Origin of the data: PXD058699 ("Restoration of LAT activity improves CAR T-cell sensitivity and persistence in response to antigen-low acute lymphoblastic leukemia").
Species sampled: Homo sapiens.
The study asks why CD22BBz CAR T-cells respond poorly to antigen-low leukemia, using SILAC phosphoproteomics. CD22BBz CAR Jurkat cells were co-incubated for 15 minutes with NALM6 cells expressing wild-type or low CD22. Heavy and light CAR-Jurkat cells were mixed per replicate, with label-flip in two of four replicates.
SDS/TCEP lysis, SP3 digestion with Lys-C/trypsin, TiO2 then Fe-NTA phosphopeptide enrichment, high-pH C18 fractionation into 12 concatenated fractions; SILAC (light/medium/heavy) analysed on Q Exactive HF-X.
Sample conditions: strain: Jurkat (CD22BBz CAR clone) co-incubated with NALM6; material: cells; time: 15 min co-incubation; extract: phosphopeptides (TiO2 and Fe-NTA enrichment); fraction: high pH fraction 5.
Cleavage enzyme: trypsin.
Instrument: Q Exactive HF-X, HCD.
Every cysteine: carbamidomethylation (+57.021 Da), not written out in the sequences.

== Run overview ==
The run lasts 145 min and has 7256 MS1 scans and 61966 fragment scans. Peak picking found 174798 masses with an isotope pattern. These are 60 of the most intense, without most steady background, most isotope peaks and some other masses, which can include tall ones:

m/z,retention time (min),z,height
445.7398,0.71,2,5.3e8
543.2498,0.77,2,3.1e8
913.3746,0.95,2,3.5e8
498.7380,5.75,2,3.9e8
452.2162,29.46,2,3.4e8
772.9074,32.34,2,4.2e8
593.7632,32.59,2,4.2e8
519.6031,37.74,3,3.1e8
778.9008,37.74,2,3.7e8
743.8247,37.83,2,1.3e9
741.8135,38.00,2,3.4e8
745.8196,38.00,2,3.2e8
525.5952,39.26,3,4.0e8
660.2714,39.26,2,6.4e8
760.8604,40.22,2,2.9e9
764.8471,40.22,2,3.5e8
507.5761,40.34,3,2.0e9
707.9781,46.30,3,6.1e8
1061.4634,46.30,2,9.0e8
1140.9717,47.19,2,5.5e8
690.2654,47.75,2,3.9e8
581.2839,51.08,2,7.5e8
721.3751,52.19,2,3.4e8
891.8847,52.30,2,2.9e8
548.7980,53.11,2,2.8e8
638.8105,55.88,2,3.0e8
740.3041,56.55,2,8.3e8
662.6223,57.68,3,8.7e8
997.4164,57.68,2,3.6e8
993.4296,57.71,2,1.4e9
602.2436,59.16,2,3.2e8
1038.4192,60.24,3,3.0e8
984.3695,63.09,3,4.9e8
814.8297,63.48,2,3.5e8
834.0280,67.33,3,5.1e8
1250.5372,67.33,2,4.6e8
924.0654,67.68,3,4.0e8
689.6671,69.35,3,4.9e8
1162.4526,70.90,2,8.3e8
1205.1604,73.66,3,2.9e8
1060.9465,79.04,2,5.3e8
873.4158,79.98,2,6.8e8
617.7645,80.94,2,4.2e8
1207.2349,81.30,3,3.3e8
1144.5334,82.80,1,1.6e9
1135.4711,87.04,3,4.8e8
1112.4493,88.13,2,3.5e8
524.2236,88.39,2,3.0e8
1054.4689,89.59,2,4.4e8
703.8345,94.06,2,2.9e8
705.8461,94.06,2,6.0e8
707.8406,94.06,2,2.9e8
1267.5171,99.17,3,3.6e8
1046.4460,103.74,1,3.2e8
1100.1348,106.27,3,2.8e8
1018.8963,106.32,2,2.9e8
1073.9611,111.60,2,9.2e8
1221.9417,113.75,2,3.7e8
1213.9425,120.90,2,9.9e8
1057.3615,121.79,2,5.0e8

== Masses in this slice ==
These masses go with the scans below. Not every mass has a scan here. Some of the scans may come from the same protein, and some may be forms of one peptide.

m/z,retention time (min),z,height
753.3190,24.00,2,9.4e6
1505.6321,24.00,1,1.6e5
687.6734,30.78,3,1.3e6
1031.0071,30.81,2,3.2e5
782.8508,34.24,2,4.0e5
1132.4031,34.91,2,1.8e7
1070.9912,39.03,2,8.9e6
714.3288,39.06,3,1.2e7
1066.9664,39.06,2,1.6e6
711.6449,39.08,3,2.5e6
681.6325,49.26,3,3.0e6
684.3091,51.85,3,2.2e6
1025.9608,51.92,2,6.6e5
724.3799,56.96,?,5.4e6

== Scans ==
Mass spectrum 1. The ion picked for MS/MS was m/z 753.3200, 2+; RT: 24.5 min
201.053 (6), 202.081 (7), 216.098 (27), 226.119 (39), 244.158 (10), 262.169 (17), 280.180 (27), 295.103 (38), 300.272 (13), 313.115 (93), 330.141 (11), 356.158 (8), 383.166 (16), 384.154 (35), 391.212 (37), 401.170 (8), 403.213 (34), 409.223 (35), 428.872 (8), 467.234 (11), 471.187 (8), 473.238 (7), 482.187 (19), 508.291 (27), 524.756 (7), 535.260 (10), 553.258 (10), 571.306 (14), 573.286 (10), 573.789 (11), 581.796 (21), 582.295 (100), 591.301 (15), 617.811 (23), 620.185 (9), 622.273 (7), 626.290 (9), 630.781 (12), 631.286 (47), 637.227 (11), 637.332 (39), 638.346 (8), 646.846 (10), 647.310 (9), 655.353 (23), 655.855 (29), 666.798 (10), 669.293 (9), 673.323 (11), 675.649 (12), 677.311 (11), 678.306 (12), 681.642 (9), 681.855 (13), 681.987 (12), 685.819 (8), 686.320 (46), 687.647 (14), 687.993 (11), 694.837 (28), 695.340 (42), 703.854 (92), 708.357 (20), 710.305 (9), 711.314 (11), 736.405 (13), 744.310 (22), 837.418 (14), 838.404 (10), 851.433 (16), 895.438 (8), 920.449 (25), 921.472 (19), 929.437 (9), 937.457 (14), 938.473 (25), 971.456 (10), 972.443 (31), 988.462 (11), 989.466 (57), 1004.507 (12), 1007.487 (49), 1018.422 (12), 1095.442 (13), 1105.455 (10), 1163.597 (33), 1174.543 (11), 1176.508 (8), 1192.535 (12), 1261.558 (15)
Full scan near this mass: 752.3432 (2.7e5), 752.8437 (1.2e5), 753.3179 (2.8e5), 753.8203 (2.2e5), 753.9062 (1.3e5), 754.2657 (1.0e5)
Likeliest peptide: QSNASS(+79.97)DVEVEEK(+4.03) 90%; else QSNAS(+79.97)SDVEVEEK(+4.03) 10%
Fragment ions (best match): b2 216.098; y2-18 262.169; y2 280.180; b3-17 313.115; b3 330.141; b4-18 383.166; b4-17 384.154; y3-18 391.212; b4 401.170; y3 409.223; b5-17 471.187; y4 508.291; y5 637.332; y6 736.405; prec-18^2 744.310; y7 851.433; y8-98 920.449; y9-98 1007.487; y8 1018.422; y9 1105.455; y10 1176.508

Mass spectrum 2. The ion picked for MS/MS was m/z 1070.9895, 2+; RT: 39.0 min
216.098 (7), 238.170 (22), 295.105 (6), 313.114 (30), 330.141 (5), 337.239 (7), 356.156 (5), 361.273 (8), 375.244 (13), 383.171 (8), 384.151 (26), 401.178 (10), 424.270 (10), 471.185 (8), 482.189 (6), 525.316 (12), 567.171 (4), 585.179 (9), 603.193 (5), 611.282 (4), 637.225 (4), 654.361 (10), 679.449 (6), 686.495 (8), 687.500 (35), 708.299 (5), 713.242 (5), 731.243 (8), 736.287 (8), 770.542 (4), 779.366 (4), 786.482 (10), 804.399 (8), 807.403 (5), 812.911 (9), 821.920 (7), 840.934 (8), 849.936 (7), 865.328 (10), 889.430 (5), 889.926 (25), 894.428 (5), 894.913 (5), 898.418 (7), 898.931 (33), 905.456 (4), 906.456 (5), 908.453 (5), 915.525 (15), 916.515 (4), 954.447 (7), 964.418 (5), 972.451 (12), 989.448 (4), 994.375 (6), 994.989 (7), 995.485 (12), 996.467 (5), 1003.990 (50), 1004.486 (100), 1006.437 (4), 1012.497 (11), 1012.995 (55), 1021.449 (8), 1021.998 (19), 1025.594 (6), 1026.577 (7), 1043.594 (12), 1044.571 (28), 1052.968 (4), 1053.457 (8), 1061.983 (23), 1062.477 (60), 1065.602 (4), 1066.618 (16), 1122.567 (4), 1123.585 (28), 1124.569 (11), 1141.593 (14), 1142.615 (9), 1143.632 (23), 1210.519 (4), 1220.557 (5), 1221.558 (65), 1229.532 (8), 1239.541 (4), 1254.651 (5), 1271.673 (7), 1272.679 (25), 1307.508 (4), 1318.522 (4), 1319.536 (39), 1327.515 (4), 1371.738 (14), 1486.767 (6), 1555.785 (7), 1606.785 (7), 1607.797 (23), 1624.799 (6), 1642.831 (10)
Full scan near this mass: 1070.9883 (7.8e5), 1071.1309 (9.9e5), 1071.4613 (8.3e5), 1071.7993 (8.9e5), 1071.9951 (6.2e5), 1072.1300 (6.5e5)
Compared with scan 1, this peptide measures about 635.34 Da heavier. Recurring here: scan 1's b2, b3 and b4. Shifted by that mass: scan 1's y2 to 915.525 (y8 here), y3 to 1044.571 (y9 here), y4 to 1143.632 (y10 here), y5 to 1272.679 (y11 here), y6 to 1371.738 (y12 here).
Likeliest peptide: QSNASS(+79.97)DVEVEEK(+4.03)ETSVSK(+4.03) 95%
Fragment ions: b2 216.098; y2 238.170; b3-17 313.114; b3 330.141; y3 337.239; b4-18 383.171; b4-17 384.151; b4 401.178; y4 424.270; b5-17 471.185; y5 525.316; y6 654.361; y7 786.482; y15-98^2 821.920; y8 915.525; y17-18^2 954.447; prec-98^2 1021.998; y9 1044.571; prec-18^2 1061.983; prec-17^2 1062.477; y10 1143.632; y11 1272.679; y12 1371.738; y13 1486.767; y14-98 1555.785; y15-98 1642.831

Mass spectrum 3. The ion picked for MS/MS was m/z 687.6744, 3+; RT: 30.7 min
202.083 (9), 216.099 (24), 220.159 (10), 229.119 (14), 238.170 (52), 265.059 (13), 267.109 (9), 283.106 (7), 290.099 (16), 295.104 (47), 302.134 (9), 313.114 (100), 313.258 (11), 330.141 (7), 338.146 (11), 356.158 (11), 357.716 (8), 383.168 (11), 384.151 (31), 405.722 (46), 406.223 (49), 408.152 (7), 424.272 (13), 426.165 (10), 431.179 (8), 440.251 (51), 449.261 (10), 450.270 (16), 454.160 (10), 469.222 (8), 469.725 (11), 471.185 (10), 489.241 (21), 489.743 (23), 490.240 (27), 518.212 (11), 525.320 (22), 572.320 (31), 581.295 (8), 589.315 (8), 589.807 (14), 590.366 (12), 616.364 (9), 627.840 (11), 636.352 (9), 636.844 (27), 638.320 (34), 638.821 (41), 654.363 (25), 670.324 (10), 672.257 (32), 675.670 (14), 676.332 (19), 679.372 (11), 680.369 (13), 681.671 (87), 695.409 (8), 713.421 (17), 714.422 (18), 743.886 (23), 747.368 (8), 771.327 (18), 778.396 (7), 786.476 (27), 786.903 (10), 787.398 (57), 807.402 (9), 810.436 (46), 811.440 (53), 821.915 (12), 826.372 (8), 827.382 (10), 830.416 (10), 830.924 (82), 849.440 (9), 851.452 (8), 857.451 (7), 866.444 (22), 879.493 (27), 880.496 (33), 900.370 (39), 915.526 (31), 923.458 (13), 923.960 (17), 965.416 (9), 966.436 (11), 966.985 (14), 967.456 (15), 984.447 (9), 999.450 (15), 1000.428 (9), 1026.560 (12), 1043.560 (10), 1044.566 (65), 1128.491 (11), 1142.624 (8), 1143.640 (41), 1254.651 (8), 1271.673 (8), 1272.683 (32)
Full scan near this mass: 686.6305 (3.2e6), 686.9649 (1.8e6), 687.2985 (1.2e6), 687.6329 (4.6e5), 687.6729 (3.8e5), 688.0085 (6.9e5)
Against scan 2, the neutral mass is about 79.96 Da lighter. Recurring here: that scan's y4, y5, y6, y7, y8, y9, y10 and y11.
Likeliest peptide: QSNASSDVEVEEK(+4.03)ETSVSK(+4.03) 99%
Fragment ions: int SN 202.083; b2 216.099; y2-18 220.159; int VE 229.119; y2 238.170; int SSD 290.099; int SDV 302.134; b3-17 313.114; b3 330.141; b4-18 383.168; b4-17 384.151; y4 424.272; int SDVE 431.179; y8-18^2 449.261; b5-17 471.185; y5 525.320; y10^2 572.320; y11-18^2 627.840; y6-18 636.352; y11^2 636.844; y6 654.363; b7-18 672.257; prec-18^3 681.671; y13^2 743.886; b8-18 771.327; y14-18^2 778.396; y7 786.476; y14^2 787.398; y15-18^2 821.915; y15^2 830.924; y16-18^2 857.451; y16^2 866.444; b9-18 900.370; y8 915.526; y17^2 923.458; y17^2 isotope 923.960; y18^2 966.985; b10-18 999.450; b10-17 1000.428; y9-18 1026.560; y9 1044.566; b11-18 1128.491; y10 1143.640; y11-18 1254.651; y11 1272.683

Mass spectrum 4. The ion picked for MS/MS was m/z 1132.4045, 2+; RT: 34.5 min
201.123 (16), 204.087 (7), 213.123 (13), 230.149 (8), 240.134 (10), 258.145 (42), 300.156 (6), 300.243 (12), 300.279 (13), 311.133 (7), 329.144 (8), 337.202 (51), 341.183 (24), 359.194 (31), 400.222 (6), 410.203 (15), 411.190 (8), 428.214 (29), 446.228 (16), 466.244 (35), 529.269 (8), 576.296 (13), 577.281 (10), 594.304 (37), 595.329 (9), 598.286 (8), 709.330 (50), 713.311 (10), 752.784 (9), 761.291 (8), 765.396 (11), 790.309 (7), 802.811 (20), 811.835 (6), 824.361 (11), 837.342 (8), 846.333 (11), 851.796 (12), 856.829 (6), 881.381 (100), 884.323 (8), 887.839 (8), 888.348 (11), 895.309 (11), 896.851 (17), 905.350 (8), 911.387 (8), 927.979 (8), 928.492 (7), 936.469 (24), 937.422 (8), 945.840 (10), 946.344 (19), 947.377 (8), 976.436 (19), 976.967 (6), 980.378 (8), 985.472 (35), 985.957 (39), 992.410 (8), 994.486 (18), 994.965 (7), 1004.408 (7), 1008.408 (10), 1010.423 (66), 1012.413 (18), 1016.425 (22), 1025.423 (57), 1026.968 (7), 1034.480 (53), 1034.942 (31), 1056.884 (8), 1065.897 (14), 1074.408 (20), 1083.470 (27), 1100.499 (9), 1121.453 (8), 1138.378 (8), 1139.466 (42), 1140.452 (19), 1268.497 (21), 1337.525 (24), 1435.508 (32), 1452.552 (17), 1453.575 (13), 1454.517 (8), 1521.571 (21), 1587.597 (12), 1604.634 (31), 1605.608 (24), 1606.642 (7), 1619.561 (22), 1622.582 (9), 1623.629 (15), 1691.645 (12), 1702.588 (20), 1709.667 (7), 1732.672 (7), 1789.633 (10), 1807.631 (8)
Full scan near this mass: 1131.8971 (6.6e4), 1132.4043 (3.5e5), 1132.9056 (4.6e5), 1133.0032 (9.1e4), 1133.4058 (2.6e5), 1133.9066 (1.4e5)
Likeliest peptide: TGVTSTS(+79.97)DS(+79.97)EEEGDDQEGEK(+4.03) 80%; else TGVTST(+79.97)SDS(+79.97)EEEGDDQEGEK(+4.03) 10%
Fragment ions (best match): int VT 201.123; a3 230.149; b3-18 240.134; b3 258.145; y3 337.202; b4-18 341.183; b4 359.194; b5-18 428.214; b5 446.228; y4 466.244; b6-18 529.269; y5-18 576.296; y5-17 577.281; y5 594.304; y6 709.330; y7 824.361; y8 881.381; y9-18 992.410; y9 1010.423; y10-18 1121.453; y10 1139.466; y11 1268.497; y12-98 1337.525; y12 1435.508; y13-98 1452.552; y14-98 1619.561; y16-98 1807.631

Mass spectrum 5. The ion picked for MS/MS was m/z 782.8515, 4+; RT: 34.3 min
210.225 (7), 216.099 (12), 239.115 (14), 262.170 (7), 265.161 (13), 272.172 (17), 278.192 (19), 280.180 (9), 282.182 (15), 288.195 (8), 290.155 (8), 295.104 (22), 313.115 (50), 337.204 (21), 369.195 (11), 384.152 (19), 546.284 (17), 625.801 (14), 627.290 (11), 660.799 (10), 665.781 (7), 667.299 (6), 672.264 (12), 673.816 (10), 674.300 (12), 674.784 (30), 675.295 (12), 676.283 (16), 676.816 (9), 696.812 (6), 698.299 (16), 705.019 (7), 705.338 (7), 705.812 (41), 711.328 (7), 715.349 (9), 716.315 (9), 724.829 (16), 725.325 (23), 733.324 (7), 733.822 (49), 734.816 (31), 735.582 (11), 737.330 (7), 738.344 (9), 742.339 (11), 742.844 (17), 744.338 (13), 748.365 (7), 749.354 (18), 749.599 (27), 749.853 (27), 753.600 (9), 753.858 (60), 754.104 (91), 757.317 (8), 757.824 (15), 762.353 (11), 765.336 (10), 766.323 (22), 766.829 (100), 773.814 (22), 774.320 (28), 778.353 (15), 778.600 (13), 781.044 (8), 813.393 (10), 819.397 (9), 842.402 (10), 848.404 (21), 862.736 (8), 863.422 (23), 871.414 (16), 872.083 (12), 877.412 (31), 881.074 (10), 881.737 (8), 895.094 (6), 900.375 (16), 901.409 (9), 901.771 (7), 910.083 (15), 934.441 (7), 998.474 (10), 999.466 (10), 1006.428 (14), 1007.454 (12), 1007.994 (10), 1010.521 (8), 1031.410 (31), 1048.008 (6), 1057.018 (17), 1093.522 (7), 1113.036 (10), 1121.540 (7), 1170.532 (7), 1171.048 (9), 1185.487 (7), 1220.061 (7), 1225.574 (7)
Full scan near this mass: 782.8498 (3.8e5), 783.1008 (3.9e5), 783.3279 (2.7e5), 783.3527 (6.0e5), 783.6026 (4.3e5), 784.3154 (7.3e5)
Likeliest peptide: QSNASSDVEVEEK(+4.03)ETS(+79.97)VSK(+4.03)EDTDHEEK(+4.03) 55%; else QSNASSDVEVEEK(+4.03)ET(+79.97)SVSK(+4.03)EDTDHEEK(+4.03) 25%; else QSNASSDVEVEEK(+4.03)ETSVS(+79.97)K(+4.03)EDTDHEEK(+4.03) 10%
Fragment ions (best match): b2 216.099; y2-18 262.170; y2 280.180; b3-17 313.115; b4-17 384.152; y4 546.284; b7-18 672.264; y12-18^2 737.330; y6-18 744.338; y6 762.353; prec-18^4 778.353; prec-17^4 778.600; y22^3 881.074; b9-18 900.375; y23^3 910.083; y8 1006.428; y18-98^2 1057.018; y9-17 1121.540; y19^2 1170.532; y20^2 1220.061; y10 1225.574

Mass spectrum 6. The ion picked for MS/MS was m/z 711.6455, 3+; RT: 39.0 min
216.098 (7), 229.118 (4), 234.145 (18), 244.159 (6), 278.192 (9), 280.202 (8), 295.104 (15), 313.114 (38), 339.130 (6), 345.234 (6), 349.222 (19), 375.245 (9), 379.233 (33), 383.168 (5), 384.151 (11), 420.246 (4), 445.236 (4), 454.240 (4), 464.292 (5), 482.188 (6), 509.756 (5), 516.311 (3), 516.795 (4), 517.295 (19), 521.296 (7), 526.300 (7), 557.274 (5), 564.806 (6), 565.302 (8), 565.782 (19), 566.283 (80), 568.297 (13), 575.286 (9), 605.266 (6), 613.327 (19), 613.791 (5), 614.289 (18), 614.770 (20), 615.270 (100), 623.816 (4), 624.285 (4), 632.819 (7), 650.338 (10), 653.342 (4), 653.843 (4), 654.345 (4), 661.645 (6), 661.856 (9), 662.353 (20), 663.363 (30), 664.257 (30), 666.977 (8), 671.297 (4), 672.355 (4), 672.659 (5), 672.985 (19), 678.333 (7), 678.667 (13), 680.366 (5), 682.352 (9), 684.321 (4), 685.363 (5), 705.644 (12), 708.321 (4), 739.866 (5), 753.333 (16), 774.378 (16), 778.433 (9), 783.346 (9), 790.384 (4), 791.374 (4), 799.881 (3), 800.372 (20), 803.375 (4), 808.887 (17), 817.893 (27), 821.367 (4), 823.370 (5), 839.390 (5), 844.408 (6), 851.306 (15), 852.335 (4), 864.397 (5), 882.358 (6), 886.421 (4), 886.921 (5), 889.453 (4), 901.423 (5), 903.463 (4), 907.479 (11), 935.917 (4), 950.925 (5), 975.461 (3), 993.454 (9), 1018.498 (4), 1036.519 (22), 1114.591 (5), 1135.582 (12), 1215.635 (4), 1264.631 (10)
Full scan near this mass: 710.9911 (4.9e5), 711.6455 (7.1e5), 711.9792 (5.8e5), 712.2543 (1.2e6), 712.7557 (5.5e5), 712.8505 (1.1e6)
Compared with scan 2, this peptide measures about 8.05 Da lighter. The peaks in common include that scan's b2. Moved by the same mass: that scan's y7 to 778.433, y8 to 907.479, y9 to 1036.519, y10 to 1135.582, y11 to 1264.631.
Likeliest peptide: QSNASS(+79.97)DVEVEEKETSVSK 95%
Fragment ions: b2 216.098; y2 234.145; b3-17 313.114; b4-18 383.168; b4-17 384.151; y4 420.246; y8-18^2 445.236; y8^2 454.240; y9-18^2 509.756; y5 521.296; y10^2 568.297; y11-18^2 623.816; y11^2 632.819; y6 650.338; y12^2 682.352; prec-18^3 705.644; y13^2 739.866; y14-98^2 774.378; y7 778.433; y15-98^2 817.893; y14^2 823.370; y8 907.479; y9-18 1018.498; y9 1036.519; y10 1135.582; y11 1264.631

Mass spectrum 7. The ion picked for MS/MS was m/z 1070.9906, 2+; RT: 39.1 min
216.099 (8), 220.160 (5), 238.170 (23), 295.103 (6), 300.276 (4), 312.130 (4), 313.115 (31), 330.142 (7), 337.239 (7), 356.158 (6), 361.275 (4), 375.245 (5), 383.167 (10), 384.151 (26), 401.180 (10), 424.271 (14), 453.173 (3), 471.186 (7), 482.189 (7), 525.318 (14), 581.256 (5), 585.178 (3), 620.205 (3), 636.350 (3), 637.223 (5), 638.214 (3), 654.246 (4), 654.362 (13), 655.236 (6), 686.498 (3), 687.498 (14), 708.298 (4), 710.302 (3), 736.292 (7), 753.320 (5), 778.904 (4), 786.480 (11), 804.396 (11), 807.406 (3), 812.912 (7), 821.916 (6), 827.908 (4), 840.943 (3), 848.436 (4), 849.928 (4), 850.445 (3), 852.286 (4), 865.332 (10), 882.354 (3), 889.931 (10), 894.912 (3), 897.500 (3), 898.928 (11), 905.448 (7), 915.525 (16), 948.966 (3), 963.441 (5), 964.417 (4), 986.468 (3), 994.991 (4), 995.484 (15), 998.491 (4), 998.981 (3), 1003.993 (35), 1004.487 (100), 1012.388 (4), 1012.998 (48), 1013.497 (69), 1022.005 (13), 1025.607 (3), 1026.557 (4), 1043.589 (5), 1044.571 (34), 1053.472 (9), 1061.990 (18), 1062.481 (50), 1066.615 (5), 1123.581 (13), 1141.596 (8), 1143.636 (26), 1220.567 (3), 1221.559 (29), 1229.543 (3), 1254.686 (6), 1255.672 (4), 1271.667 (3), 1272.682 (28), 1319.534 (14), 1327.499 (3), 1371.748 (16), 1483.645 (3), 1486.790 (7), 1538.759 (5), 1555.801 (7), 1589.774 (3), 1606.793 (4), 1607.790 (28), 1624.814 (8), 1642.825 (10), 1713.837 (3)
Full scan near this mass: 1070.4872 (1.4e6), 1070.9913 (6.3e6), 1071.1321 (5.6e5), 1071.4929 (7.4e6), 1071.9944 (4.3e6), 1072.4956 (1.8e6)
The same precursor as scan 2 and at about the same time. Shared peaks include scan 2's y5, y6, y7, y8, y9, y10, y11 and y12.
Likeliest peptide: QSNASS(+79.97)DVEVEEK(+4.03)ETSVSK(+4.03) 98%
Fragment ions: b2 216.099; y2-18 220.160; y2 238.170; b3-18 312.130; b3-17 313.115; b3 330.142; y3 337.239; b4-18 383.167; b4-17 384.151; b4 401.180; y4 424.271; b5-17 471.186; y5 525.318; y6-18 636.350; y6 654.362; y7 786.480; y15-98^2 821.916; b8-17 852.286; y8 915.525; y17^2 963.441; prec-98^2 1022.005; y9-18 1026.557; y9 1044.571; prec-18^2 1061.990; prec-17^2 1062.481; y10 1143.636; y11 1272.682; y12 1371.748; y14-98 1555.801; y15-98 1642.825

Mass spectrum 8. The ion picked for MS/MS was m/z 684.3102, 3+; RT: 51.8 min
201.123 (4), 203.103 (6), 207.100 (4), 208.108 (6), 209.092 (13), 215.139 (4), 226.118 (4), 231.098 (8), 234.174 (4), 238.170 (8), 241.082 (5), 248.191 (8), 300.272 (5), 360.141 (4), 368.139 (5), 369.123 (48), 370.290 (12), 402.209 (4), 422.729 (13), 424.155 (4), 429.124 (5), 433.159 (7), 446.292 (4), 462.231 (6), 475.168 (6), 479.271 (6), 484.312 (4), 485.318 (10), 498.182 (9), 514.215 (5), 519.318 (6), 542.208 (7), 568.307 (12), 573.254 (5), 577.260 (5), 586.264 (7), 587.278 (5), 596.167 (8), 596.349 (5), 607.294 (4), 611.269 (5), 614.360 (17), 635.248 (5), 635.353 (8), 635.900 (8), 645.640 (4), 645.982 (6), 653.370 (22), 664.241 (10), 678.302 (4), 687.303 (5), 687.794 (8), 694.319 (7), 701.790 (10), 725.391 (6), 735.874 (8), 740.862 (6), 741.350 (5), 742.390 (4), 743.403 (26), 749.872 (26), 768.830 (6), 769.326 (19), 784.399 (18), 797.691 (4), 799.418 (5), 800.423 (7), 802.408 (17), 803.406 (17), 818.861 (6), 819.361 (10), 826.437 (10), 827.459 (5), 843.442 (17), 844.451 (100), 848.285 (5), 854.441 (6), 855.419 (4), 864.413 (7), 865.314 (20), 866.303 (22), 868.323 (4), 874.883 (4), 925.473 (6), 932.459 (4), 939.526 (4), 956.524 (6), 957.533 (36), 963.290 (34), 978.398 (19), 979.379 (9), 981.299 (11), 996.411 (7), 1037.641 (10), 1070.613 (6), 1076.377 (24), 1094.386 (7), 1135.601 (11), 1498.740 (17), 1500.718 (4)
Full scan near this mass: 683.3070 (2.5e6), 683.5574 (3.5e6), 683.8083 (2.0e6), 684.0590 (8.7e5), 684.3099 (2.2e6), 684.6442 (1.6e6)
Likeliest peptide: QPCPSES(+79.97)DIITEEDK(+4.03)SK(+4.03) 70%; else QPCPS(+79.97)ESDIITEEDK(+4.03)SK(+4.03) 30%
Fragment ions (best match): int TE-28 203.103; b2-18 208.108; b2-17 209.092; int IT 215.139; b2 226.118; int TE 231.098; y2 238.170; int TEE 360.141; b3-18 368.139; b3-17 369.123; y3 370.290; y7^2 422.729; int TEED 475.168; y8^2 479.271; y4 485.318; y5-18 596.349; y5 614.360; prec-18^3 678.302; y6-18 725.391; y13-98^2 735.874; y12^2 741.350; y6 743.403; y14-98^2 784.399; y7-18 826.437; y7 844.451; y15-98^2 864.413; y8-18 939.526; y8 957.533; b8-18 963.290; b8 981.299; b9-98 996.411; y9 1070.613; b9-18 1076.377; b9 1094.386

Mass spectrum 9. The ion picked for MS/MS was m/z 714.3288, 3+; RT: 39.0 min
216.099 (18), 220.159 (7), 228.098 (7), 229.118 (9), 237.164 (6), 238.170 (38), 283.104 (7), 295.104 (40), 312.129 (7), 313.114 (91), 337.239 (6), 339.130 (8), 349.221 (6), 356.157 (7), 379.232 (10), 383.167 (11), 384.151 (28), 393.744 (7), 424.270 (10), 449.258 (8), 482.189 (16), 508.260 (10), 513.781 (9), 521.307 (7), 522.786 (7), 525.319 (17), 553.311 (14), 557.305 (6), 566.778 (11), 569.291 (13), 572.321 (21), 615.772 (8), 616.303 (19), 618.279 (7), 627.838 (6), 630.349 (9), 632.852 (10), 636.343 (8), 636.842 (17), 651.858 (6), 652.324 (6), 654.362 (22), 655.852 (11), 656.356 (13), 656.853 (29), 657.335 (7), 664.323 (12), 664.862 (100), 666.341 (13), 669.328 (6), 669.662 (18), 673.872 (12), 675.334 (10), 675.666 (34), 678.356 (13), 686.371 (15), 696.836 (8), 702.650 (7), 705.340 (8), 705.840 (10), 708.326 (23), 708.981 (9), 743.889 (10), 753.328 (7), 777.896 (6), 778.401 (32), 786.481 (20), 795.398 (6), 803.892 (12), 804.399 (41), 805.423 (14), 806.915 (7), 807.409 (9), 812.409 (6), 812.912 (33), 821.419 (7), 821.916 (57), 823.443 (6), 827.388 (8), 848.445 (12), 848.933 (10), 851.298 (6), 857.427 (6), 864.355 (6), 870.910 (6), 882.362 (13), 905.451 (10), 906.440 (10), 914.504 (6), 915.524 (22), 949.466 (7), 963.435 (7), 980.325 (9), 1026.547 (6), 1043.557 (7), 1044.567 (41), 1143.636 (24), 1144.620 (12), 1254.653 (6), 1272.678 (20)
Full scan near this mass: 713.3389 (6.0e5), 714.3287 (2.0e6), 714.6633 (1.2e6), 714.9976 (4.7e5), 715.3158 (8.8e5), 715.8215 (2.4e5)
Same neutral mass as scan 2, in a different charge state and at about the same time. Recurring here: scan 2's y4, y5, y6, y7, y8, y9, y10 and y11.
Likeliest peptide: QSNASS(+79.97)DVEVEEK(+4.03)ETSVSK(+4.03) 98%
Fragment ions: b2 216.099; y2-18 220.159; int VE 229.118; y2 238.170; b3-18 312.129; b3-17 313.114; y3 337.239; b4-18 383.167; b4-17 384.151; y7^2 393.744; y4 424.270; y8-18^2 449.258; y9-18^2 513.781; y9^2 522.786; y5 525.319; y10^2 572.321; y11-18^2 627.838; y11^2 636.842; y6 654.362; y12^2 686.371; prec-18^3 708.326; y13^2 743.889; y14-98^2 778.401; y7 786.481; y15-98^2 821.916; y14^2 827.388; b8-18 851.298; y15^2 870.910; y8 915.524; y9-18 1026.547; y9 1044.567; y10 1143.636; y11 1272.678

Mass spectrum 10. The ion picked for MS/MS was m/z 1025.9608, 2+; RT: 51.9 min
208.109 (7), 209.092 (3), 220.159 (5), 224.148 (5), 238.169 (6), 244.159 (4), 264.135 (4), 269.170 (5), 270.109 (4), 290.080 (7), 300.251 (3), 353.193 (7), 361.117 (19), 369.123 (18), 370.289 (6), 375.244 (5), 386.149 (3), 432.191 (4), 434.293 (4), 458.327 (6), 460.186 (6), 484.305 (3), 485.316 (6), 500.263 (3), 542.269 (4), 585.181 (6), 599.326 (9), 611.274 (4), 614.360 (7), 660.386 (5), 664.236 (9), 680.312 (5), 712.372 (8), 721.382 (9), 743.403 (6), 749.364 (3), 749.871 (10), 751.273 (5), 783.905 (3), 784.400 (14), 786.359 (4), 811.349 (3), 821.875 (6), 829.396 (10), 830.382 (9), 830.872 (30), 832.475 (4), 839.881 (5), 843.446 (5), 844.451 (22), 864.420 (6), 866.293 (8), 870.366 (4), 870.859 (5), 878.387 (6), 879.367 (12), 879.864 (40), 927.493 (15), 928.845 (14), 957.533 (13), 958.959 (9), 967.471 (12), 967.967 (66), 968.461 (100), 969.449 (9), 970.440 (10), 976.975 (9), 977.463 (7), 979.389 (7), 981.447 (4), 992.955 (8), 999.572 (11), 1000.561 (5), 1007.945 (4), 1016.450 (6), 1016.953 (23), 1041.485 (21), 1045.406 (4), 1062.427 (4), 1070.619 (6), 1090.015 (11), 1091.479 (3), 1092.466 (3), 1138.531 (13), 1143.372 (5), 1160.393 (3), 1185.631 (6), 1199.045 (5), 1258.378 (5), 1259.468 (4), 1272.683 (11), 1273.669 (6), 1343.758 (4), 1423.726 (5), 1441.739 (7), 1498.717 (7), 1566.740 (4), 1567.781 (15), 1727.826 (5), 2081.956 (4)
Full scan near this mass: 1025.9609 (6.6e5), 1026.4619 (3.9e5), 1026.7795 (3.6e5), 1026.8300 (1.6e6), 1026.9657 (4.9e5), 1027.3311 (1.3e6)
Likeliest peptide: QPCPS(+79.97)ESDIITEEDK(+4.03)SK(+4.03) 95%
Fragment ions: b2-18 208.109; b2-17 209.092; y2-18 220.159; y2 238.169; b3-17 369.123; y3 370.289; b3 386.149; y4 485.316; y5 614.360; y6 743.403; y14-98^2 784.400; y7 844.451; y15-98^2 864.420; y8 957.533; prec-98^2 976.975; prec-18^2 1016.953; y9 1070.619; y11 1272.683; y14-98 1567.781; y15-98 1727.826

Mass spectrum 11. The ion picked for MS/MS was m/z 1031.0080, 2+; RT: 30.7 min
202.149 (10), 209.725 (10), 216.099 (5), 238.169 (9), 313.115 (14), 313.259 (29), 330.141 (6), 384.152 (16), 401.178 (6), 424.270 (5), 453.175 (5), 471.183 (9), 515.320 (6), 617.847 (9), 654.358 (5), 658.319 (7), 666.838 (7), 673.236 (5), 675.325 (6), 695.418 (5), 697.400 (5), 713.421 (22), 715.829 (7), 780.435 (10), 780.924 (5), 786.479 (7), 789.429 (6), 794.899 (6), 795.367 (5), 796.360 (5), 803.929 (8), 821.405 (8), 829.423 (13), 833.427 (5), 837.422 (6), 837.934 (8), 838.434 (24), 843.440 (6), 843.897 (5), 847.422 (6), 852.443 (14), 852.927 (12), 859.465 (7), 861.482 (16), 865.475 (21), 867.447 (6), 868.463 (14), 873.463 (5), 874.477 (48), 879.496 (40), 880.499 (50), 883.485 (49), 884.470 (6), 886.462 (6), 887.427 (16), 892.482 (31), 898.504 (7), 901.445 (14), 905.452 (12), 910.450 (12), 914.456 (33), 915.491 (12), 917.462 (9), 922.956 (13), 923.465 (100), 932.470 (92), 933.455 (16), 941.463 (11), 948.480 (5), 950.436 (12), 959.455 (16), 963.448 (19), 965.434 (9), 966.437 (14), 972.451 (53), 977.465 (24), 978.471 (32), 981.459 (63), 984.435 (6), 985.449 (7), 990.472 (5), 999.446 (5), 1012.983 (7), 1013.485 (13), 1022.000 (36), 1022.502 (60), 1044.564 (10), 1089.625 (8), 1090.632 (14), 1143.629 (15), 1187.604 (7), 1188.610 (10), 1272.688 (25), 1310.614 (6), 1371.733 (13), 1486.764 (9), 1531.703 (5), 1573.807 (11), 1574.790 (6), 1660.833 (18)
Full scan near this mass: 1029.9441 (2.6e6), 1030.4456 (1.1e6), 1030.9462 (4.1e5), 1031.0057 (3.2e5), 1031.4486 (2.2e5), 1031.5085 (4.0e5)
Same neutral mass as scan 3, in a different charge state and at about the same time. The peaks in common include scan 3's y2, y4, y6, y7, y9, y10, y11 and y17^2.
Likeliest peptide: QSNASSDVEVEEK(+4.03)ETSVSK(+4.03) 99%
Fragment ions: b2 216.099; y2 238.169; b3-17 313.115; b3 330.141; b4-17 384.152; b4 401.178; y4 424.270; b5-17 471.183; y6 654.358; b7-17 673.236; y7 786.479; y8-17 898.504; y17-18^2 914.456; y17^2 923.465; b10-18 999.446; prec-18^2 1022.000; prec-17^2 1022.502; y9 1044.564; y10 1143.629; y11 1272.688; y12 1371.733; y13 1486.764; y14 1573.807; y15 1660.833

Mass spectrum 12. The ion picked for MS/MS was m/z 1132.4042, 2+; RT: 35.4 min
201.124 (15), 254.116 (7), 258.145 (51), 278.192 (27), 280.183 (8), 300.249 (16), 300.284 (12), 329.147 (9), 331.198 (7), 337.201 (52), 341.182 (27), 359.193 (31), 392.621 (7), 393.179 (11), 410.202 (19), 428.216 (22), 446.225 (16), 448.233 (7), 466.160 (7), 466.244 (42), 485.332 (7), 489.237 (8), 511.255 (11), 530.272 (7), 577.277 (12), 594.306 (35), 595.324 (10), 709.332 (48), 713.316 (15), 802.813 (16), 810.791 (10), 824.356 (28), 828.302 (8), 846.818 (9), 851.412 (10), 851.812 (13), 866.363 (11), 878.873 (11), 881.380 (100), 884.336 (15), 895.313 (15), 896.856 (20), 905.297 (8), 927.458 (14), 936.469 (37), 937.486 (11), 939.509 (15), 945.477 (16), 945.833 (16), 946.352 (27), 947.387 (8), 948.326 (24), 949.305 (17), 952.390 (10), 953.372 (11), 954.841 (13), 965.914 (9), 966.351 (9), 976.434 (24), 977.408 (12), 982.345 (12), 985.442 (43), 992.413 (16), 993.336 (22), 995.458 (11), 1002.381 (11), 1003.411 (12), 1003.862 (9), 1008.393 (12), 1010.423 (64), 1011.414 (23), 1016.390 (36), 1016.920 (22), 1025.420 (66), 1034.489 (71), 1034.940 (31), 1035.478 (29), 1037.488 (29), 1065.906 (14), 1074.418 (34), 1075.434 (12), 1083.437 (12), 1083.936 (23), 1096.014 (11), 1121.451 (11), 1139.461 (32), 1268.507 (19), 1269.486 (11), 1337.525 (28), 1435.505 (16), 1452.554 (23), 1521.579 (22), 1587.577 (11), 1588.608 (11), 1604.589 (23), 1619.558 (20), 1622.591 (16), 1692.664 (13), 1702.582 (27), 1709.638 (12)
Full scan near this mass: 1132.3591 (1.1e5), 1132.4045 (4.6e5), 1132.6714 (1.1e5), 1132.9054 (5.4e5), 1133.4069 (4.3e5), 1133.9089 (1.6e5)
Likeliest peptide: TGVTSTS(+79.97)DS(+79.97)EEEGDDQEGEK(+4.03) 85%; else TGVTST(+79.97)SDS(+79.97)EEEGDDQEGEK(+4.03) 10%
Fragment ions (best match): b3 258.145; y2 280.183; a4 331.198; y3 337.201; b4-18 341.182; b4 359.193; b5-18 428.216; b5 446.225; y4-18 448.233; y4 466.244; y5-17 577.277; y5 594.306; y6 709.332; y7 824.356; y8 881.380; y17-98^2 954.841; y9-18 992.413; y9 1010.423; y10-18 1121.451; y10 1139.461; y11 1268.507; y12-98 1337.525; y12 1435.505; y13-98 1452.554; y14-98 1619.558

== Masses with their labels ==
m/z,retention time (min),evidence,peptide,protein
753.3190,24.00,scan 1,QSNASS(+79.97)DVEVEEK(+4.03) (site uncertain),PSIP1
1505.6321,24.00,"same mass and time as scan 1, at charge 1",QSNASS(+79.97)DVEVEEK(+4.03) (site uncertain),PSIP1
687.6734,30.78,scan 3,QSNASSDVEVEEK(+4.03)ETSVSK(+4.03),PSIP1
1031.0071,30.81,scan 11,QSNASSDVEVEEK(+4.03)ETSVSK(+4.03),PSIP1
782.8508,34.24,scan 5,QSNASSDVEVEEK(+4.03)ETS(+79.97)VSK(+4.03)EDTDHEEK(+4.03) (site uncertain),PSIP1
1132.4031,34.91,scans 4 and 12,TGVTSTS(+79.97)DS(+79.97)EEEGDDQEGEK(+4.03) (site uncertain),PSIP1
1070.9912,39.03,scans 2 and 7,QSNASS(+79.97)DVEVEEK(+4.03)ETSVSK(+4.03),PSIP1
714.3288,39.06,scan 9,QSNASS(+79.97)DVEVEEK(+4.03)ETSVSK(+4.03),PSIP1
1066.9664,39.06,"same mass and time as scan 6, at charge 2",QSNASS(+79.97)DVEVEEKETSVSK,PSIP1
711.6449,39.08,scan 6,QSNASS(+79.97)DVEVEEKETSVSK,PSIP1
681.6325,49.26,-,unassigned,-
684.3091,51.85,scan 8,QPCPSES(+79.97)DIITEEDK(+4.03)SK(+4.03) (site uncertain),PSIP1
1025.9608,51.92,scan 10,QPCPS(+79.97)ESDIITEEDK(+4.03)SK(+4.03),PSIP1
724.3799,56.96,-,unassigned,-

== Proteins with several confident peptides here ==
- Scans 1, 2, 3, 4, 5, 6, 7, 8, 9, 10, 11 and 12: 5 peptides of PC4 and SFRS1-interacting protein (PSIP1, O75475). These scans cover residues 101-127, 202-218 and 267-286 of its 530 residues.